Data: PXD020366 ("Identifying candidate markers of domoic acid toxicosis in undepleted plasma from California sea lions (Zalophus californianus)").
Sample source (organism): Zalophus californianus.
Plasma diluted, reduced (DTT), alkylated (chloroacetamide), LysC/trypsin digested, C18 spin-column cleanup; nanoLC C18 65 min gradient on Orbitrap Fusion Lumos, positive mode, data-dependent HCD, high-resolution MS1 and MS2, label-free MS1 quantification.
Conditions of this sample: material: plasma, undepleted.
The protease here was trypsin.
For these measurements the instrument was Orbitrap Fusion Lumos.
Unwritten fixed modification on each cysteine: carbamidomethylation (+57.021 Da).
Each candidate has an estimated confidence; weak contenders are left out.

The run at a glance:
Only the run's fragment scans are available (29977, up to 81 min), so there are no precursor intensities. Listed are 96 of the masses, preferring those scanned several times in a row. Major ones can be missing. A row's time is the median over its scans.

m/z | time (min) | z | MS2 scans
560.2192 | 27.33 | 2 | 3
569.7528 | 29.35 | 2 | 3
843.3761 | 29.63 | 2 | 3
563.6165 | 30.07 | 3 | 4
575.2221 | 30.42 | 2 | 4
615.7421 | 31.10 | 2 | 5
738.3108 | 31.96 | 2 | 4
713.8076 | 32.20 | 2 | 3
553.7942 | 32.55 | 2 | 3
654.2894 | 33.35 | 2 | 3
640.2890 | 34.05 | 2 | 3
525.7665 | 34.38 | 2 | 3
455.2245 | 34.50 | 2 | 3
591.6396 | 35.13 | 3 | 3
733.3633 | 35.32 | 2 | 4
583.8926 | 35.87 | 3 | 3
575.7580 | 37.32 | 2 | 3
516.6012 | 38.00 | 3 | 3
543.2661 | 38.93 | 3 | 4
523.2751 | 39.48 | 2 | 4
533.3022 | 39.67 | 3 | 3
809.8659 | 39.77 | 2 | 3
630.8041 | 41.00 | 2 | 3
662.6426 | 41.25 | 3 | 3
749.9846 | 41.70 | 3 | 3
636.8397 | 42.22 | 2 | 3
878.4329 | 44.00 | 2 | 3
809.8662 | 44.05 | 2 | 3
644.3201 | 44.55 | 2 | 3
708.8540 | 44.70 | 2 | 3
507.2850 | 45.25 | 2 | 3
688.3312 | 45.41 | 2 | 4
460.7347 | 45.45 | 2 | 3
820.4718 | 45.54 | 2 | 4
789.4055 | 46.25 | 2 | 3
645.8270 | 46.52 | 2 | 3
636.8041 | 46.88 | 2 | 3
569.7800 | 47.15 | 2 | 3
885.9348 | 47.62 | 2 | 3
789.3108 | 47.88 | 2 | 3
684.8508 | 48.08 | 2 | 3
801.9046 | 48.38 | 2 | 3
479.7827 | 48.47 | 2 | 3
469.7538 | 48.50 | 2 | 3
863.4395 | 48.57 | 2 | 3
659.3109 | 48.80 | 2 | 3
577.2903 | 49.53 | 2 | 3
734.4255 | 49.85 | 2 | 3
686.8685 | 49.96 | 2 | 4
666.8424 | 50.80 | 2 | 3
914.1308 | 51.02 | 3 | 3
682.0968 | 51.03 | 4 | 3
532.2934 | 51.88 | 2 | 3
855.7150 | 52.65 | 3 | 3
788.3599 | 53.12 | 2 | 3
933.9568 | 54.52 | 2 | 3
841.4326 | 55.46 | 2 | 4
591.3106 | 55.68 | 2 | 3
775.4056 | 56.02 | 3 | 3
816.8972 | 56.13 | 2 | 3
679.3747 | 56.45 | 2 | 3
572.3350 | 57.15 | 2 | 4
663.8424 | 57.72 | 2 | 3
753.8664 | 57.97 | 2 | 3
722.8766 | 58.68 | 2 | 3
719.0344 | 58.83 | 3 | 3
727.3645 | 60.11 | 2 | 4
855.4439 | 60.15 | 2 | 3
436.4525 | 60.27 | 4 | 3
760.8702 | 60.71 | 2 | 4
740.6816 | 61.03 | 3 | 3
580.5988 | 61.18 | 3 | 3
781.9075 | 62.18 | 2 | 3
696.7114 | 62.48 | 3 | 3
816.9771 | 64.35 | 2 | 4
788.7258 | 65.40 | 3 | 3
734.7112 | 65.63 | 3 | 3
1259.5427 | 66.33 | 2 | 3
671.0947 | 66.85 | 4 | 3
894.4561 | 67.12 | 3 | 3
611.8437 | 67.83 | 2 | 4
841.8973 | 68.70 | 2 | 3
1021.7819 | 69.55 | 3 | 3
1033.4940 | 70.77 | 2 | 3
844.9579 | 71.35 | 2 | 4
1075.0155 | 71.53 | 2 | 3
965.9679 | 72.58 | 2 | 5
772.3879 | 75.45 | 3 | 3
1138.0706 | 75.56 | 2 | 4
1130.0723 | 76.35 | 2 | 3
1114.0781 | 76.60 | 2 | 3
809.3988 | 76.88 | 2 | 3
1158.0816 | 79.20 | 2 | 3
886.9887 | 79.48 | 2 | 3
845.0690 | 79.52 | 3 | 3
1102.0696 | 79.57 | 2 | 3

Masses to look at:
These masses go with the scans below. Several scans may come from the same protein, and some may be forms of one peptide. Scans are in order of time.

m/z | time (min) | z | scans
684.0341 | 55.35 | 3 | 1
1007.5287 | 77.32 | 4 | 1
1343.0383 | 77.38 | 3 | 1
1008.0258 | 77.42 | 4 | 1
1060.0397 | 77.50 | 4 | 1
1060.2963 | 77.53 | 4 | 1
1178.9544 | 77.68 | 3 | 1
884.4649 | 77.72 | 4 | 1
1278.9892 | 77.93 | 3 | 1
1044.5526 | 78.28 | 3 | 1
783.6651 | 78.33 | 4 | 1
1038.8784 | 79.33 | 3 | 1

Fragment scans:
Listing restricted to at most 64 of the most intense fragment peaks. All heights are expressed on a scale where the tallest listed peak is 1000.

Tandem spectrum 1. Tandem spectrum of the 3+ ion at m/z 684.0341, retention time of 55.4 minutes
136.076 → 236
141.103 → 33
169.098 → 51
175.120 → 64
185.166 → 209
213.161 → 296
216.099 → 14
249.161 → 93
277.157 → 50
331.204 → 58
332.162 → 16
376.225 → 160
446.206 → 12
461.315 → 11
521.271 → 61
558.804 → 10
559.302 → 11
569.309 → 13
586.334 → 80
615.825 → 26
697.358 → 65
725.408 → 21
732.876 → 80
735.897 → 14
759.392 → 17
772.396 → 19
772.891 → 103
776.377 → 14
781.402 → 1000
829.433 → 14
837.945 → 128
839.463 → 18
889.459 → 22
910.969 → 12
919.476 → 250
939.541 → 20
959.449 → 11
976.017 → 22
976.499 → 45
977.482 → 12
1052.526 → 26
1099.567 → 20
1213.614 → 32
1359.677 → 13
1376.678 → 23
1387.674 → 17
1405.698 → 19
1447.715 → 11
Peptide call: VLYLPAYNCTLRPVSQR
Probability correct: 99%
Source protein: Fetuin-B (FETUB, A0A6J2CI66)
Fragment matches:
175.120,y1
586.334,y5
558.804,y9^2
615.825,y10^2
697.358,y11^2
732.876,y12^2
837.945,y14^2
919.476,y15^2
976.017,y16^2
213.161,b2
376.225,b3
569.309,y5-17
725.408,y6-17
939.541,y8-17
1099.567,y9-17
1213.614,y10-17
1376.678,y11-17
1447.715,y12-17
772.396,y13-18^2
829.433,y14-17^2
910.969,y15-17^2
185.166,a2
141.103,int PA-28
169.098,int PA
216.099,int SQ
249.161,int LY-28
277.157,int LY
332.162,int PAY
446.206,int PAYN
136.076,immonium Y
559.302,y9^2+i

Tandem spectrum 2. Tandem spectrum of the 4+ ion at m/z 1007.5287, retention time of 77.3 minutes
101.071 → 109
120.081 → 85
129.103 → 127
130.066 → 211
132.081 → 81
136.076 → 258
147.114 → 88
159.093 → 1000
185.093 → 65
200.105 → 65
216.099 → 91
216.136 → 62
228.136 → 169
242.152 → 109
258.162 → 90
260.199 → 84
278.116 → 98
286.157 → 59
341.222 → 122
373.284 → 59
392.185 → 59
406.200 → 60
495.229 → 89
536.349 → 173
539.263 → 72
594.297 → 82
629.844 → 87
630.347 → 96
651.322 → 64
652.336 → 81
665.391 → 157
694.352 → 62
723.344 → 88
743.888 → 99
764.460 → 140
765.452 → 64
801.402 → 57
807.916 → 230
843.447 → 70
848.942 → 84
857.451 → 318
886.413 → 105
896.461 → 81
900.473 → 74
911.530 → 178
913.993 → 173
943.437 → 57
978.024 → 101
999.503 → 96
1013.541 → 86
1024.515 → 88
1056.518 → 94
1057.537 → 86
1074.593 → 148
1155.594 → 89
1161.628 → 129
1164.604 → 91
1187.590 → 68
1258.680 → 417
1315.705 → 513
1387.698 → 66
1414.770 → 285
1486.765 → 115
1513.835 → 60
Peptide call: YNSKSTSKQYSLVQVIQASSQWVVGPSYFVEYLIK
Probability correct: 99%
Source protein: Fetuin-B (FETUB, A0A6J2CI66)
Fragment matches:
147.114,y1
260.199,y2
373.284,y3
536.349,y4
665.391,y5
764.460,y6
911.530,y7
1074.593,y8
1161.628,y9
1258.680,y10
629.844,y10^2
1315.705,y11
1414.770,y12
1513.835,y13
278.116,b2
896.461,b8
1024.515,b9
594.297,b10^2
1387.698,b12
694.352,b12^2
1486.765,b13
743.888,b13^2
807.916,b14^2
857.451,b15^2
913.993,b16^2
978.024,b17^2
1013.541,b18^2
1164.604,b21^2
129.103,y1-18
848.942,b15-17^2
1155.594,b21-18^2
185.093,int PS
200.105,int QA
216.099,int SQ
216.136,int SK
228.136,int VQ
242.152,int IQ
258.162,int WV-28
286.157,int WV
341.222,int LVQ
392.185,int VEY
406.200,int EYL
495.229,int PSYF
723.344,int PSYFVE
101.071,immonium Q
120.081,immonium F
136.076,immonium Y
159.093,immonium W
630.347,y10^2+i

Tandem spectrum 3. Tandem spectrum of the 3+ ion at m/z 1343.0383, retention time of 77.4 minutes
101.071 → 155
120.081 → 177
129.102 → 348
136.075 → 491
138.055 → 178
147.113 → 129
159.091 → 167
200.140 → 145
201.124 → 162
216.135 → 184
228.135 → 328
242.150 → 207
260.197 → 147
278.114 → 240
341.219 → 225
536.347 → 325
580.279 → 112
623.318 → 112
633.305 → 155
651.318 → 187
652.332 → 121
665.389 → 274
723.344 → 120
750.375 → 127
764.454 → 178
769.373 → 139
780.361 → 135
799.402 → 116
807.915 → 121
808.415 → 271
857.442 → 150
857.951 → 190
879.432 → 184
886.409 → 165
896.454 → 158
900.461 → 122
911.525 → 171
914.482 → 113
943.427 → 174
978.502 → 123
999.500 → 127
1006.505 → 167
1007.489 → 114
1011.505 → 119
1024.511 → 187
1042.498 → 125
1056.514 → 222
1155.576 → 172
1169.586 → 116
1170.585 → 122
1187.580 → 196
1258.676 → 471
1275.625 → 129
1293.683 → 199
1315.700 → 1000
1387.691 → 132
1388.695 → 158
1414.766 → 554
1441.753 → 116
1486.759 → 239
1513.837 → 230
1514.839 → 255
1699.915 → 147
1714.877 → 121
The same neutral mass as scan 2, at another charge and at about the same time. The peaks in common include that scan's y4, y5, y6, y7, y10, y11, y12 and y13.
Peptide call: YNSKSTSKQYSLVQVIQASSQWVVGPSYFVEYLIK
Probability correct: 99%
Source protein: Fetuin-B (FETUB, A0A6J2CI66)
Fragment matches:
147.113,y1
260.197,y2
536.347,y4
665.389,y5
764.454,y6
911.525,y7
1258.676,y10
1315.700,y11
1414.766,y12
1513.837,y13
1699.915,y14
914.482,y15^2
278.114,b2
580.279,b5
896.454,b8
1024.511,b9
1187.580,b10
1387.691,b12
1486.759,b13
807.915,b14^2
857.442,b15^2
129.102,y1-18
879.432,b8-17
1006.505,b9-18
1007.489,b9-17
799.402,b14-17^2
200.140,int VQ-28
201.124,int SL
216.135,int SK
228.135,int VQ
242.150,int IQ
341.219,int LVQ
101.071,immonium Q
120.081,immonium F
136.075,immonium Y
159.091,immonium W
857.951,b15^2+i
1388.695,b12+i
1514.839,y13+i

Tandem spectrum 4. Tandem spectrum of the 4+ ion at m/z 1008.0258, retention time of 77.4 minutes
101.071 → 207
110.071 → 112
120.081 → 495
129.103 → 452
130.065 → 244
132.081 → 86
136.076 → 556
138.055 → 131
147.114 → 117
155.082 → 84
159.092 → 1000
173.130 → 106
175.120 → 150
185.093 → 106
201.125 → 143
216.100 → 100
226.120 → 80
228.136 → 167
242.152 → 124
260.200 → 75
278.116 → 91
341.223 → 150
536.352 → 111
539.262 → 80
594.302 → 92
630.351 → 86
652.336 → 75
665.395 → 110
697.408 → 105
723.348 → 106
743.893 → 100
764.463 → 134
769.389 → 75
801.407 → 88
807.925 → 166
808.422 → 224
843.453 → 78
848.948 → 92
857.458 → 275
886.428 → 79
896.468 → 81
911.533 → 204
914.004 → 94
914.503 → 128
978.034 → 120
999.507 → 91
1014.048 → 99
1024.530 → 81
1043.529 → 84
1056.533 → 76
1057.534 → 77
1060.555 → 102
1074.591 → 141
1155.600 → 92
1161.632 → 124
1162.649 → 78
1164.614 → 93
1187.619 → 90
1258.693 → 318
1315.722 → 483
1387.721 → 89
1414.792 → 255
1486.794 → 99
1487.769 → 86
Peptide call: YNSKSTSKQYSLVQVIQASSQWVVGPSYFVEYLIK selected as M+2
Probability correct: 98%
Source protein: Fetuin-B (FETUB, A0A6J2CI66)
Fragment matches:
147.114,y1
260.200,y2
536.352,y4
665.395,y5
764.463,y6
911.533,y7
1074.591,y8
1161.632,y9
1258.693,y10
1315.722,y11
1414.792,y12
914.503,y15^2
278.116,b2
896.468,b8
1024.530,b9
594.302,b10^2
1387.721,b12
1486.794,b13
743.893,b13^2
807.925,b14^2
857.458,b15^2
914.004,b16^2
978.034,b17^2
1164.614,b21^2
129.103,y1-18
848.948,b15-17^2
1155.600,b21-18^2
155.082,int GP
173.130,int SL-28
185.093,int PS
201.125,int SL
216.100,int SQ
228.136,int VQ
242.152,int IQ
341.223,int LVQ
723.348,int PSYFVE
101.071,immonium Q
120.081,immonium F
136.076,immonium Y
159.092,immonium W
808.422,b14^2+i

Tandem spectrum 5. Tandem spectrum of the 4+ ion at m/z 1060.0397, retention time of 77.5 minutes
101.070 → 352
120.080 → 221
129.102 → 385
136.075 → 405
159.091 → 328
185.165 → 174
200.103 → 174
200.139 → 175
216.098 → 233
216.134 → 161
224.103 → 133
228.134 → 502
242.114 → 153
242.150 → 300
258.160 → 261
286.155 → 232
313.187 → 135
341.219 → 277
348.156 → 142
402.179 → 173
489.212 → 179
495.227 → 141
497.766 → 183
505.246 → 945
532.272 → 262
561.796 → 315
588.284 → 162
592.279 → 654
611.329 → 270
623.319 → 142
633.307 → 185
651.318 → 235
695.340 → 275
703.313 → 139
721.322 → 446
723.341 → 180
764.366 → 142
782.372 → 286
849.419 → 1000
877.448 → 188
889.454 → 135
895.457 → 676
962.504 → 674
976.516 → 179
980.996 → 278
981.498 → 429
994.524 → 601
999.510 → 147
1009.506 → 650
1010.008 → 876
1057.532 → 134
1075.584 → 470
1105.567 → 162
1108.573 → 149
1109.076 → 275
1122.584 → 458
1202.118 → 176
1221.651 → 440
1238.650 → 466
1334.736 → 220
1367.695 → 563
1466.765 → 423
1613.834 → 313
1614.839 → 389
Peptide call: STSKQYSLVQVIQASSQWVVGPSYFVEYLIKESPCTK
Probability correct: 99%
Source protein: Fetuin-B (FETUB, A0A6J2CI66)
Fragment matches:
505.246,y4
592.279,y5
721.322,y6
849.419,y7
962.504,y8
1075.584,y9
1238.650,y10
1367.695,y11
1466.765,y12
1613.834,y13
980.996,y16^2
1009.506,y17^2
1108.573,y19^2
532.272,b5
695.340,b6
782.372,b7
895.457,b8
994.524,b9
497.766,b9^2
1122.584,b10
561.796,b10^2
1221.651,b11
611.329,b11^2
1334.736,b12
129.102,y1-18
703.313,y6-18
764.366,b7-18
877.448,b8-18
976.516,b9-18
1105.567,b10-17
200.103,int QA
200.139,int VQ-28
216.098,int SQ
216.134,int SK
224.103,int GPS-18
228.134,int VQ
242.114,int GPS
242.150,int IQ
258.160,int WV-28
286.155,int WV
313.187,int IQA
341.219,int LVQ
348.156,int PSY
402.179,int SQW
489.212,int SSQW
495.227,int PSYF
723.341,int PSYFVE
101.070,immonium Q
120.080,immonium F
136.075,immonium Y
159.091,immonium W
981.498,y16^2+i
1010.008,y17^2+i
1109.076,y19^2+i
1614.839,y13+i

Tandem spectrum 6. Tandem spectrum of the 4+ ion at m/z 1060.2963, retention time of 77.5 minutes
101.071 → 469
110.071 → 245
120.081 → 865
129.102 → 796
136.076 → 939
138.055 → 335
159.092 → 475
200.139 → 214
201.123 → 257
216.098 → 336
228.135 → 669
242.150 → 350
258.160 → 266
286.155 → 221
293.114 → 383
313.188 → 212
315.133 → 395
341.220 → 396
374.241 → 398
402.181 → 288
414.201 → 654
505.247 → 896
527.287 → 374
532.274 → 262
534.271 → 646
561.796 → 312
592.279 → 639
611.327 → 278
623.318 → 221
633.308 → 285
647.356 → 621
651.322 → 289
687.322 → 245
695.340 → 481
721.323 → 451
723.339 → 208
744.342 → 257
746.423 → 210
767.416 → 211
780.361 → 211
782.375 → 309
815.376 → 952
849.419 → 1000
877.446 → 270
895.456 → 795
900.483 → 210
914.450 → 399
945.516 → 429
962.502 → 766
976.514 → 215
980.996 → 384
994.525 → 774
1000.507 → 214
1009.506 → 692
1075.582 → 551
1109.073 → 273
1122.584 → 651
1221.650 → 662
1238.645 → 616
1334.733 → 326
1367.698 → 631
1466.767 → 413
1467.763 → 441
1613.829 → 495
Peptide call: STSKQYSLVQVIQASSQWVVGPSYFVEYLIKESPCTK selected as M+1
Probability correct: 98%
Source protein: Fetuin-B (FETUB, A0A6J2CI66)
Fragment matches:
505.247,y4
592.279,y5
721.323,y6
849.419,y7
962.502,y8
1075.582,y9
1238.645,y10
1367.698,y11
1466.767,y12
1613.829,y13
980.996,y16^2
1009.506,y17^2
532.274,b5
695.340,b6
782.375,b7
895.456,b8
994.525,b9
1122.584,b10
561.796,b10^2
1221.650,b11
611.327,b11^2
1334.733,b12
767.416,b14^2
129.102,y1-18
1000.507,y17-18^2
877.446,b8-18
976.514,b9-18
200.139,int VQ-28
201.123,int SL
216.098,int SQ
228.135,int VQ
242.150,int IQ
258.160,int WV-28
286.155,int WV
293.114,int EY
313.188,int IQA
341.220,int LVQ
402.181,int SQW
723.339,int PSYFVE
101.071,immonium Q
120.081,immonium F
136.076,immonium Y
159.092,immonium W
1467.763,y12+i

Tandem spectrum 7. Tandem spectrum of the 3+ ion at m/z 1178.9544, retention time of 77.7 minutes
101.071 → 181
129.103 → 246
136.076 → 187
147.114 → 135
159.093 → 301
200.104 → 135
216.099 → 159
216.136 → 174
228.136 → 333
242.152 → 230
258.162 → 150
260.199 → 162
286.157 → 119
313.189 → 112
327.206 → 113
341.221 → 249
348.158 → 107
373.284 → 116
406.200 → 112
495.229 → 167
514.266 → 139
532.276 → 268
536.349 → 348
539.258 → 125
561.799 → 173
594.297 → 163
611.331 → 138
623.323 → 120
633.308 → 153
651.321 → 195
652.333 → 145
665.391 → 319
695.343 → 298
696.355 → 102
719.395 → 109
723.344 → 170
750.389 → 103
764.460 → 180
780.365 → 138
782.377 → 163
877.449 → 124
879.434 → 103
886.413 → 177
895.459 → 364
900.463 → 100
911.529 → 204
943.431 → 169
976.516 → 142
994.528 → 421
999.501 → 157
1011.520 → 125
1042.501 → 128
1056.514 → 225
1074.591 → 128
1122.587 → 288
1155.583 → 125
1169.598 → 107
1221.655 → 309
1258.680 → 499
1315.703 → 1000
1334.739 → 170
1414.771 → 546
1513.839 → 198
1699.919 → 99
Relative to scan 2, the neutral mass is about 492.24 Da lighter. Shared peaks include scan 2's y5, y6, y7, y8, y10, y11, y12 and y13. Shifted by that mass, divided by the ion's charge: that scan's b9 to 532.276 (b5 here), b12 to 895.459 (b8 here), b13 to 994.528 (b9 here), b14^2 to 561.799 (b10^2 here), b15^2 to 611.331 (b11^2 here).
Peptide call: STSKQYSLVQVIQASSQWVVGPSYFVEYLIK
Probability correct: 99%
Source protein: Fetuin-B (FETUB, A0A6J2CI66)
Fragment matches:
147.114,y1
260.199,y2
373.284,y3
536.349,y4
665.391,y5
764.460,y6
911.529,y7
1074.591,y8
1258.680,y10
1315.703,y11
1414.771,y12
1513.839,y13
1699.919,y14
532.276,b5
695.343,b6
782.377,b7
895.459,b8
994.528,b9
1122.587,b10
561.799,b10^2
1221.655,b11
611.331,b11^2
1334.739,b12
1011.520,b18^2
129.103,y1-18
514.266,b5-18
877.449,b8-18
976.516,b9-18
200.104,int QA
216.099,int SQ
216.136,int SK
228.136,int VQ
242.152,int IQ
258.162,int WV-28
286.157,int WV
313.189,int IQA
327.206,int VQV
341.221,int LVQ
348.158,int PSY
406.200,int EYL
495.229,int PSYF
539.258,int YFVE
594.297,int PSYFV
723.344,int PSYFVE
101.071,immonium Q
136.076,immonium Y
159.093,immonium W

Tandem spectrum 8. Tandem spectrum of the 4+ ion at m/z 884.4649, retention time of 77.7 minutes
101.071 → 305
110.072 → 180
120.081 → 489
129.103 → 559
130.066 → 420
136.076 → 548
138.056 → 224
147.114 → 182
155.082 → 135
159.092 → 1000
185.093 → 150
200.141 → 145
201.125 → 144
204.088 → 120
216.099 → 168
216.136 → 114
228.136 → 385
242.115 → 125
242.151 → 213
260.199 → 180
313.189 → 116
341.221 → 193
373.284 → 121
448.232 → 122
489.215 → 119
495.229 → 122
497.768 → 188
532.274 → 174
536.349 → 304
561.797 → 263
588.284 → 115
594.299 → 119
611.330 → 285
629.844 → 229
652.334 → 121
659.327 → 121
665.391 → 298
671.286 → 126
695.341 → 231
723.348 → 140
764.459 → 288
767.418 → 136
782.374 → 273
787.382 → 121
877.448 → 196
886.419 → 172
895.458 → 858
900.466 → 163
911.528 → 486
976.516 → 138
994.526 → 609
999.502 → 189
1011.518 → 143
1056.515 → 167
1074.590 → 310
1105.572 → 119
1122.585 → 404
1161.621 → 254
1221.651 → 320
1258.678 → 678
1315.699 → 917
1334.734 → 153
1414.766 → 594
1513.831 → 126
The same neutral mass as scan 7, at another charge and at about the same time. Recurring here: scan 7's y5, y6, y7, y8, y10, y11, y12 and y13.
Peptide call: STSKQYSLVQVIQASSQWVVGPSYFVEYLIK
Probability correct: 99%
Source protein: Fetuin-B (FETUB, A0A6J2CI66)
Fragment matches:
147.114,y1
260.199,y2
373.284,y3
536.349,y4
665.391,y5
764.459,y6
911.528,y7
1074.590,y8
1161.621,y9
1258.678,y10
629.844,y10^2
1315.699,y11
1414.766,y12
1513.831,y13
532.274,b5
695.341,b6
782.374,b7
895.458,b8
448.232,b8^2
994.526,b9
497.768,b9^2
1122.585,b10
561.797,b10^2
1221.651,b11
611.330,b11^2
1334.734,b12
767.418,b14^2
1011.518,b18^2
129.103,y1-18
877.448,b8-18
976.516,b9-18
1105.572,b10-17
155.082,int GP
185.093,int PS
200.141,int VQ-28
201.125,int SL
216.099,int SQ
216.136,int SK
228.136,int VQ
242.115,int GPS
242.151,int IQ
313.189,int IQA
341.221,int LVQ
489.215,int SSQW
495.229,int PSYF
594.299,int PSYFV
101.071,immonium Q
120.081,immonium F
136.076,immonium Y
159.092,immonium W

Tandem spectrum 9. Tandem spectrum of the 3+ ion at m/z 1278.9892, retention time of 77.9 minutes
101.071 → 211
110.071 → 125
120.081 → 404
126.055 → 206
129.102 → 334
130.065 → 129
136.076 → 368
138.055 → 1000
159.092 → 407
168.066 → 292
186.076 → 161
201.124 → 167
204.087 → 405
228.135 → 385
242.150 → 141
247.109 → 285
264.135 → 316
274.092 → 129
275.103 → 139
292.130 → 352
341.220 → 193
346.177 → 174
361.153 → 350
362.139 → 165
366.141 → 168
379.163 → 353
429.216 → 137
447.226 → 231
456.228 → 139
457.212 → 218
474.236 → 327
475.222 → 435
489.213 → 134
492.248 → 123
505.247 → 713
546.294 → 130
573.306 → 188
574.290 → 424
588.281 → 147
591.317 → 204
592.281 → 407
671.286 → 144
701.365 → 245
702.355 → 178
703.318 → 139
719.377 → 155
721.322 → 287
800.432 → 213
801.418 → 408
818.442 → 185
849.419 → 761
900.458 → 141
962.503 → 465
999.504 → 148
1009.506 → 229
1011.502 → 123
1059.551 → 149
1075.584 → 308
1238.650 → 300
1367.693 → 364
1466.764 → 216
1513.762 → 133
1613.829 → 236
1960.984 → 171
Peptide call: QYSLVQVIQASSQWVVGPSYFVEYLIKESPCTK selected as M+1
Probability correct: 98%
Source protein: Fetuin-B (FETUB, A0A6J2CI66)
Fragment matches:
505.247,y4
592.281,y5
721.322,y6
849.419,y7
962.503,y8
1075.584,y9
1238.650,y10
1367.693,y11
1466.764,y12
1613.829,y13
1960.984,y16
1009.506,y17^2
292.130,b2
379.163,b3
492.248,b4
591.317,b5
719.377,b6
818.442,b7
129.102,y1-18
703.318,y6-18
275.103,b2-17
361.153,b3-18
362.139,b3-17
474.236,b4-18
475.222,b4-17
573.306,b5-18
574.290,b5-17
701.365,b6-18
702.355,b6-17
800.432,b7-18
801.418,b7-17
101.071,a1
264.135,a2
201.124,int SL
228.135,int VQ
242.150,int IQ
341.220,int LVQ
489.213,int SSQW
120.081,immonium F
136.076,immonium Y
159.092,immonium W

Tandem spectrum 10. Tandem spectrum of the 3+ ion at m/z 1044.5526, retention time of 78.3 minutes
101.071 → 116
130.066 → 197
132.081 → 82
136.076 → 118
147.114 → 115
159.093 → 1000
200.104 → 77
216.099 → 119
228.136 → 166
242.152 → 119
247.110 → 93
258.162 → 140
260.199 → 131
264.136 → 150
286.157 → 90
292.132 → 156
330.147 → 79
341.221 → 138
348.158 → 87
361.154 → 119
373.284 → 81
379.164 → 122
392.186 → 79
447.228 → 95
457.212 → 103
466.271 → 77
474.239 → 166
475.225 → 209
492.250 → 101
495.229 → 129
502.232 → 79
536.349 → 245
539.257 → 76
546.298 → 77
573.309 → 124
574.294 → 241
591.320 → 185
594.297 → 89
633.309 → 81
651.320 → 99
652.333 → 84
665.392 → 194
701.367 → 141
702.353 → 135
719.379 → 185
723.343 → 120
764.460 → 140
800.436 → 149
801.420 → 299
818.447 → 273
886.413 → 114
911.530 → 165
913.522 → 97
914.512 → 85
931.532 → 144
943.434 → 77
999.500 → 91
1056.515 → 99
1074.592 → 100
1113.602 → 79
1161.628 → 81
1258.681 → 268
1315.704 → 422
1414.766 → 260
Against scan 8, this peptide measures about 403.19 Da lighter. The peaks in common include scan 8's y5, y6, y7, y8, y9, y10, y11 and y12. Shifted by that mass: that scan's b9 to 591.320 (b5 here), b10 to 719.379 (b6 here), b11 to 818.447 (b7 here), b12 to 931.532 (b8 here).
Peptide call: QYSLVQVIQASSQWVVGPSYFVEYLIK
Probability correct: 99%
Source protein: Fetuin-B (FETUB, A0A6J2CI66)
Fragment matches:
147.114,y1
260.199,y2
373.284,y3
536.349,y4
665.392,y5
764.460,y6
911.530,y7
1074.592,y8
1161.628,y9
1258.681,y10
1315.704,y11
1414.766,y12
292.132,b2
379.164,b3
492.250,b4
591.320,b5
719.379,b6
818.447,b7
931.532,b8
361.154,b3-18
474.239,b4-18
475.225,b4-17
573.309,b5-18
574.294,b5-17
701.367,b6-18
702.353,b6-17
800.436,b7-18
801.420,b7-17
913.522,b8-18
914.512,b8-17
1113.602,b10-17
101.071,a1
264.136,a2
200.104,int QA
216.099,int SQ
228.136,int VQ
242.152,int IQ
258.162,int WV-28
286.157,int WV
330.147,int PSY-18
341.221,int LVQ
348.158,int PSY
392.186,int VEY
495.229,int PSYF
539.257,int YFVE
594.297,int PSYFV
723.343,int PSYFVE
136.076,immonium Y
159.093,immonium W

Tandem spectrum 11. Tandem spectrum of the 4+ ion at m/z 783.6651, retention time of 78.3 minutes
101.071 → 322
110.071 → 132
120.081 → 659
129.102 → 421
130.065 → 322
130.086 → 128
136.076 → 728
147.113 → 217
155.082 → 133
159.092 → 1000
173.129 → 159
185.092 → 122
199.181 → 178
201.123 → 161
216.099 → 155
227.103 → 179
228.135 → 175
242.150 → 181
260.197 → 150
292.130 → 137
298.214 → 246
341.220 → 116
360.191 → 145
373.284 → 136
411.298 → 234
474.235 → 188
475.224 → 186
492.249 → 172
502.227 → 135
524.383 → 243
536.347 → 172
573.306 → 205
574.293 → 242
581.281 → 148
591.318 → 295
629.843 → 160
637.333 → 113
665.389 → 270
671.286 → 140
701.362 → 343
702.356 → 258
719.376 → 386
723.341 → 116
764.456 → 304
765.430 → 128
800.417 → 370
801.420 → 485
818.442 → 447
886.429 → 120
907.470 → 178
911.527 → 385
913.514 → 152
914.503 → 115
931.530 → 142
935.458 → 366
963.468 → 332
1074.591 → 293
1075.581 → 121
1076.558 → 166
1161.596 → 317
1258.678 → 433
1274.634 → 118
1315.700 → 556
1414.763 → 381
The same neutral mass as scan 10, in a different charge state and at about the same time. Recurring here: scan 10's y4, y5, y6, y7, y8, y10, y11 and y12.
Peptide call: QYSLVQVIQASSQWVVGPSYFVEYLIK
Probability correct: 99%
Source protein: Fetuin-B (FETUB, A0A6J2CI66)
Fragment matches:
147.113,y1
260.197,y2
373.284,y3
536.347,y4
665.389,y5
764.456,y6
911.527,y7
1074.591,y8
1258.678,y10
629.843,y10^2
1315.700,y11
1414.763,y12
914.503,y15^2
292.130,b2
492.249,b4
591.318,b5
719.376,b6
818.442,b7
931.530,b8
129.102,y1-18
130.086,y1-17
474.235,b4-18
475.224,b4-17
573.306,b5-18
574.293,b5-17
701.362,b6-18
702.356,b6-17
801.420,b7-17
913.514,b8-18
101.071,a1
155.082,int GP
173.129,int SL-28
185.092,int PS
201.123,int SL
216.099,int SQ
228.135,int VQ
242.150,int IQ
341.220,int LVQ
723.341,int PSYFVE
120.081,immonium F
136.076,immonium Y
159.092,immonium W

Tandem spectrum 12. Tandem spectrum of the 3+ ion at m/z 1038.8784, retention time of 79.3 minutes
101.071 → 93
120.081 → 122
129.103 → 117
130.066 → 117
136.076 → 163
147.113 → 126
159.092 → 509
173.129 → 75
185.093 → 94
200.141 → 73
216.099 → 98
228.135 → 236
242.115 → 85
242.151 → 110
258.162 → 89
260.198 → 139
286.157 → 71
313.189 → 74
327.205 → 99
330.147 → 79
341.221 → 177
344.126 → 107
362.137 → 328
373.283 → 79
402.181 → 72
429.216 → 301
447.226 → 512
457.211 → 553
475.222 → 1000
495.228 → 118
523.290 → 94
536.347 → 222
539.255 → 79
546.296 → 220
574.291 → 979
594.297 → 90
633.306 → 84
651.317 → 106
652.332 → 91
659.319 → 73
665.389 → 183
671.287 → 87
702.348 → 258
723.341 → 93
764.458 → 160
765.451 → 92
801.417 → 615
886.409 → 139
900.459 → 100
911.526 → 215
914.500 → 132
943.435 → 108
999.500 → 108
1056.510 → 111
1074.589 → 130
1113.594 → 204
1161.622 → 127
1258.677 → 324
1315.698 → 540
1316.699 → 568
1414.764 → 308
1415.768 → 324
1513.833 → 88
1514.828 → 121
Against scan 11, this peptide measures about 17.02 Da lighter. The peaks in common include that scan's y4, y5, y6, y7, y8, y10, y11 and y12. Shifted by that mass: scan 11's b4 to 475.222, b5 to 574.291, b6 to 702.348, b7 to 801.417, b8 to 914.500.
Peptide call: (pyro)-QYSLVQVIQASSQWVVGPSYFVEYLIK
Probability correct: 99%
Source protein: Fetuin-B (FETUB, A0A6J2CI66)
Fragment matches:
147.113,y1
260.198,y2
373.283,y3
536.347,y4
665.389,y5
764.458,y6
911.526,y7
1074.589,y8
1161.622,y9
1258.677,y10
1315.698,y11
1414.764,y12
1513.833,y13
362.137,b3
475.222,b4
574.291,b5
702.348,b6
801.417,b7
914.500,b8
1113.594,b10
129.103,y1-18
344.126,b3-18
457.211,b4-18
447.226,a4
546.296,a5
185.093,int PS
200.141,int VQ-28
216.099,int SQ
228.135,int VQ
242.115,int GPS
242.151,int IQ
258.162,int WV-28
286.157,int WV
313.189,int IQA
327.205,int VQV
341.221,int LVQ
402.181,int SQW
495.228,int PSYF
539.255,int YFVE
594.297,int PSYFV
723.341,int PSYFVE
101.071,immonium Q
120.081,immonium F
136.076,immonium Y
159.092,immonium W
1316.699,y11+i
1415.768,y12+i
1514.828,y13+i

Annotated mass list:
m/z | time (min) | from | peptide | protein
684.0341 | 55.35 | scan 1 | VLYLPAYNCTLRPVSQR | FETUB
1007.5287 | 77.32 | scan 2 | YNSKSTSKQYSLVQVIQASSQWVVGPSYFVEYLIK | FETUB
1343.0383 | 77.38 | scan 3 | YNSKSTSKQYSLVQVIQASSQWVVGPSYFVEYLIK | FETUB
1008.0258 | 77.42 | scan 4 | YNSKSTSKQYSLVQVIQASSQWVVGPSYFVEYLIK selected as M+2 | FETUB
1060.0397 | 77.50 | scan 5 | STSKQYSLVQVIQASSQWVVGPSYFVEYLIKESPCTK | FETUB
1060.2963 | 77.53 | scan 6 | STSKQYSLVQVIQASSQWVVGPSYFVEYLIKESPCTK selected as M+1 | FETUB
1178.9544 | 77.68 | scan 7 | STSKQYSLVQVIQASSQWVVGPSYFVEYLIK | FETUB
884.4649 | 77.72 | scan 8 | STSKQYSLVQVIQASSQWVVGPSYFVEYLIK | FETUB
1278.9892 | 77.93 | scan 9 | QYSLVQVIQASSQWVVGPSYFVEYLIKESPCTK selected as M+1 | FETUB
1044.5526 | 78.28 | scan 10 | QYSLVQVIQASSQWVVGPSYFVEYLIK | FETUB
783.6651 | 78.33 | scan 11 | QYSLVQVIQASSQWVVGPSYFVEYLIK | FETUB
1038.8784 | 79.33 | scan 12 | (pyro)-QYSLVQVIQASSQWVVGPSYFVEYLIK | FETUB

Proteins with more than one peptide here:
- Scans 1, 2, 3, 4, 5, 6, 7, 8, 9, 10, 11 and 12: 6 peptides of Fetuin-B (FETUB, A0A6J2CI66). These scans cover residues 128-144 and 175-215 of its 384 residues.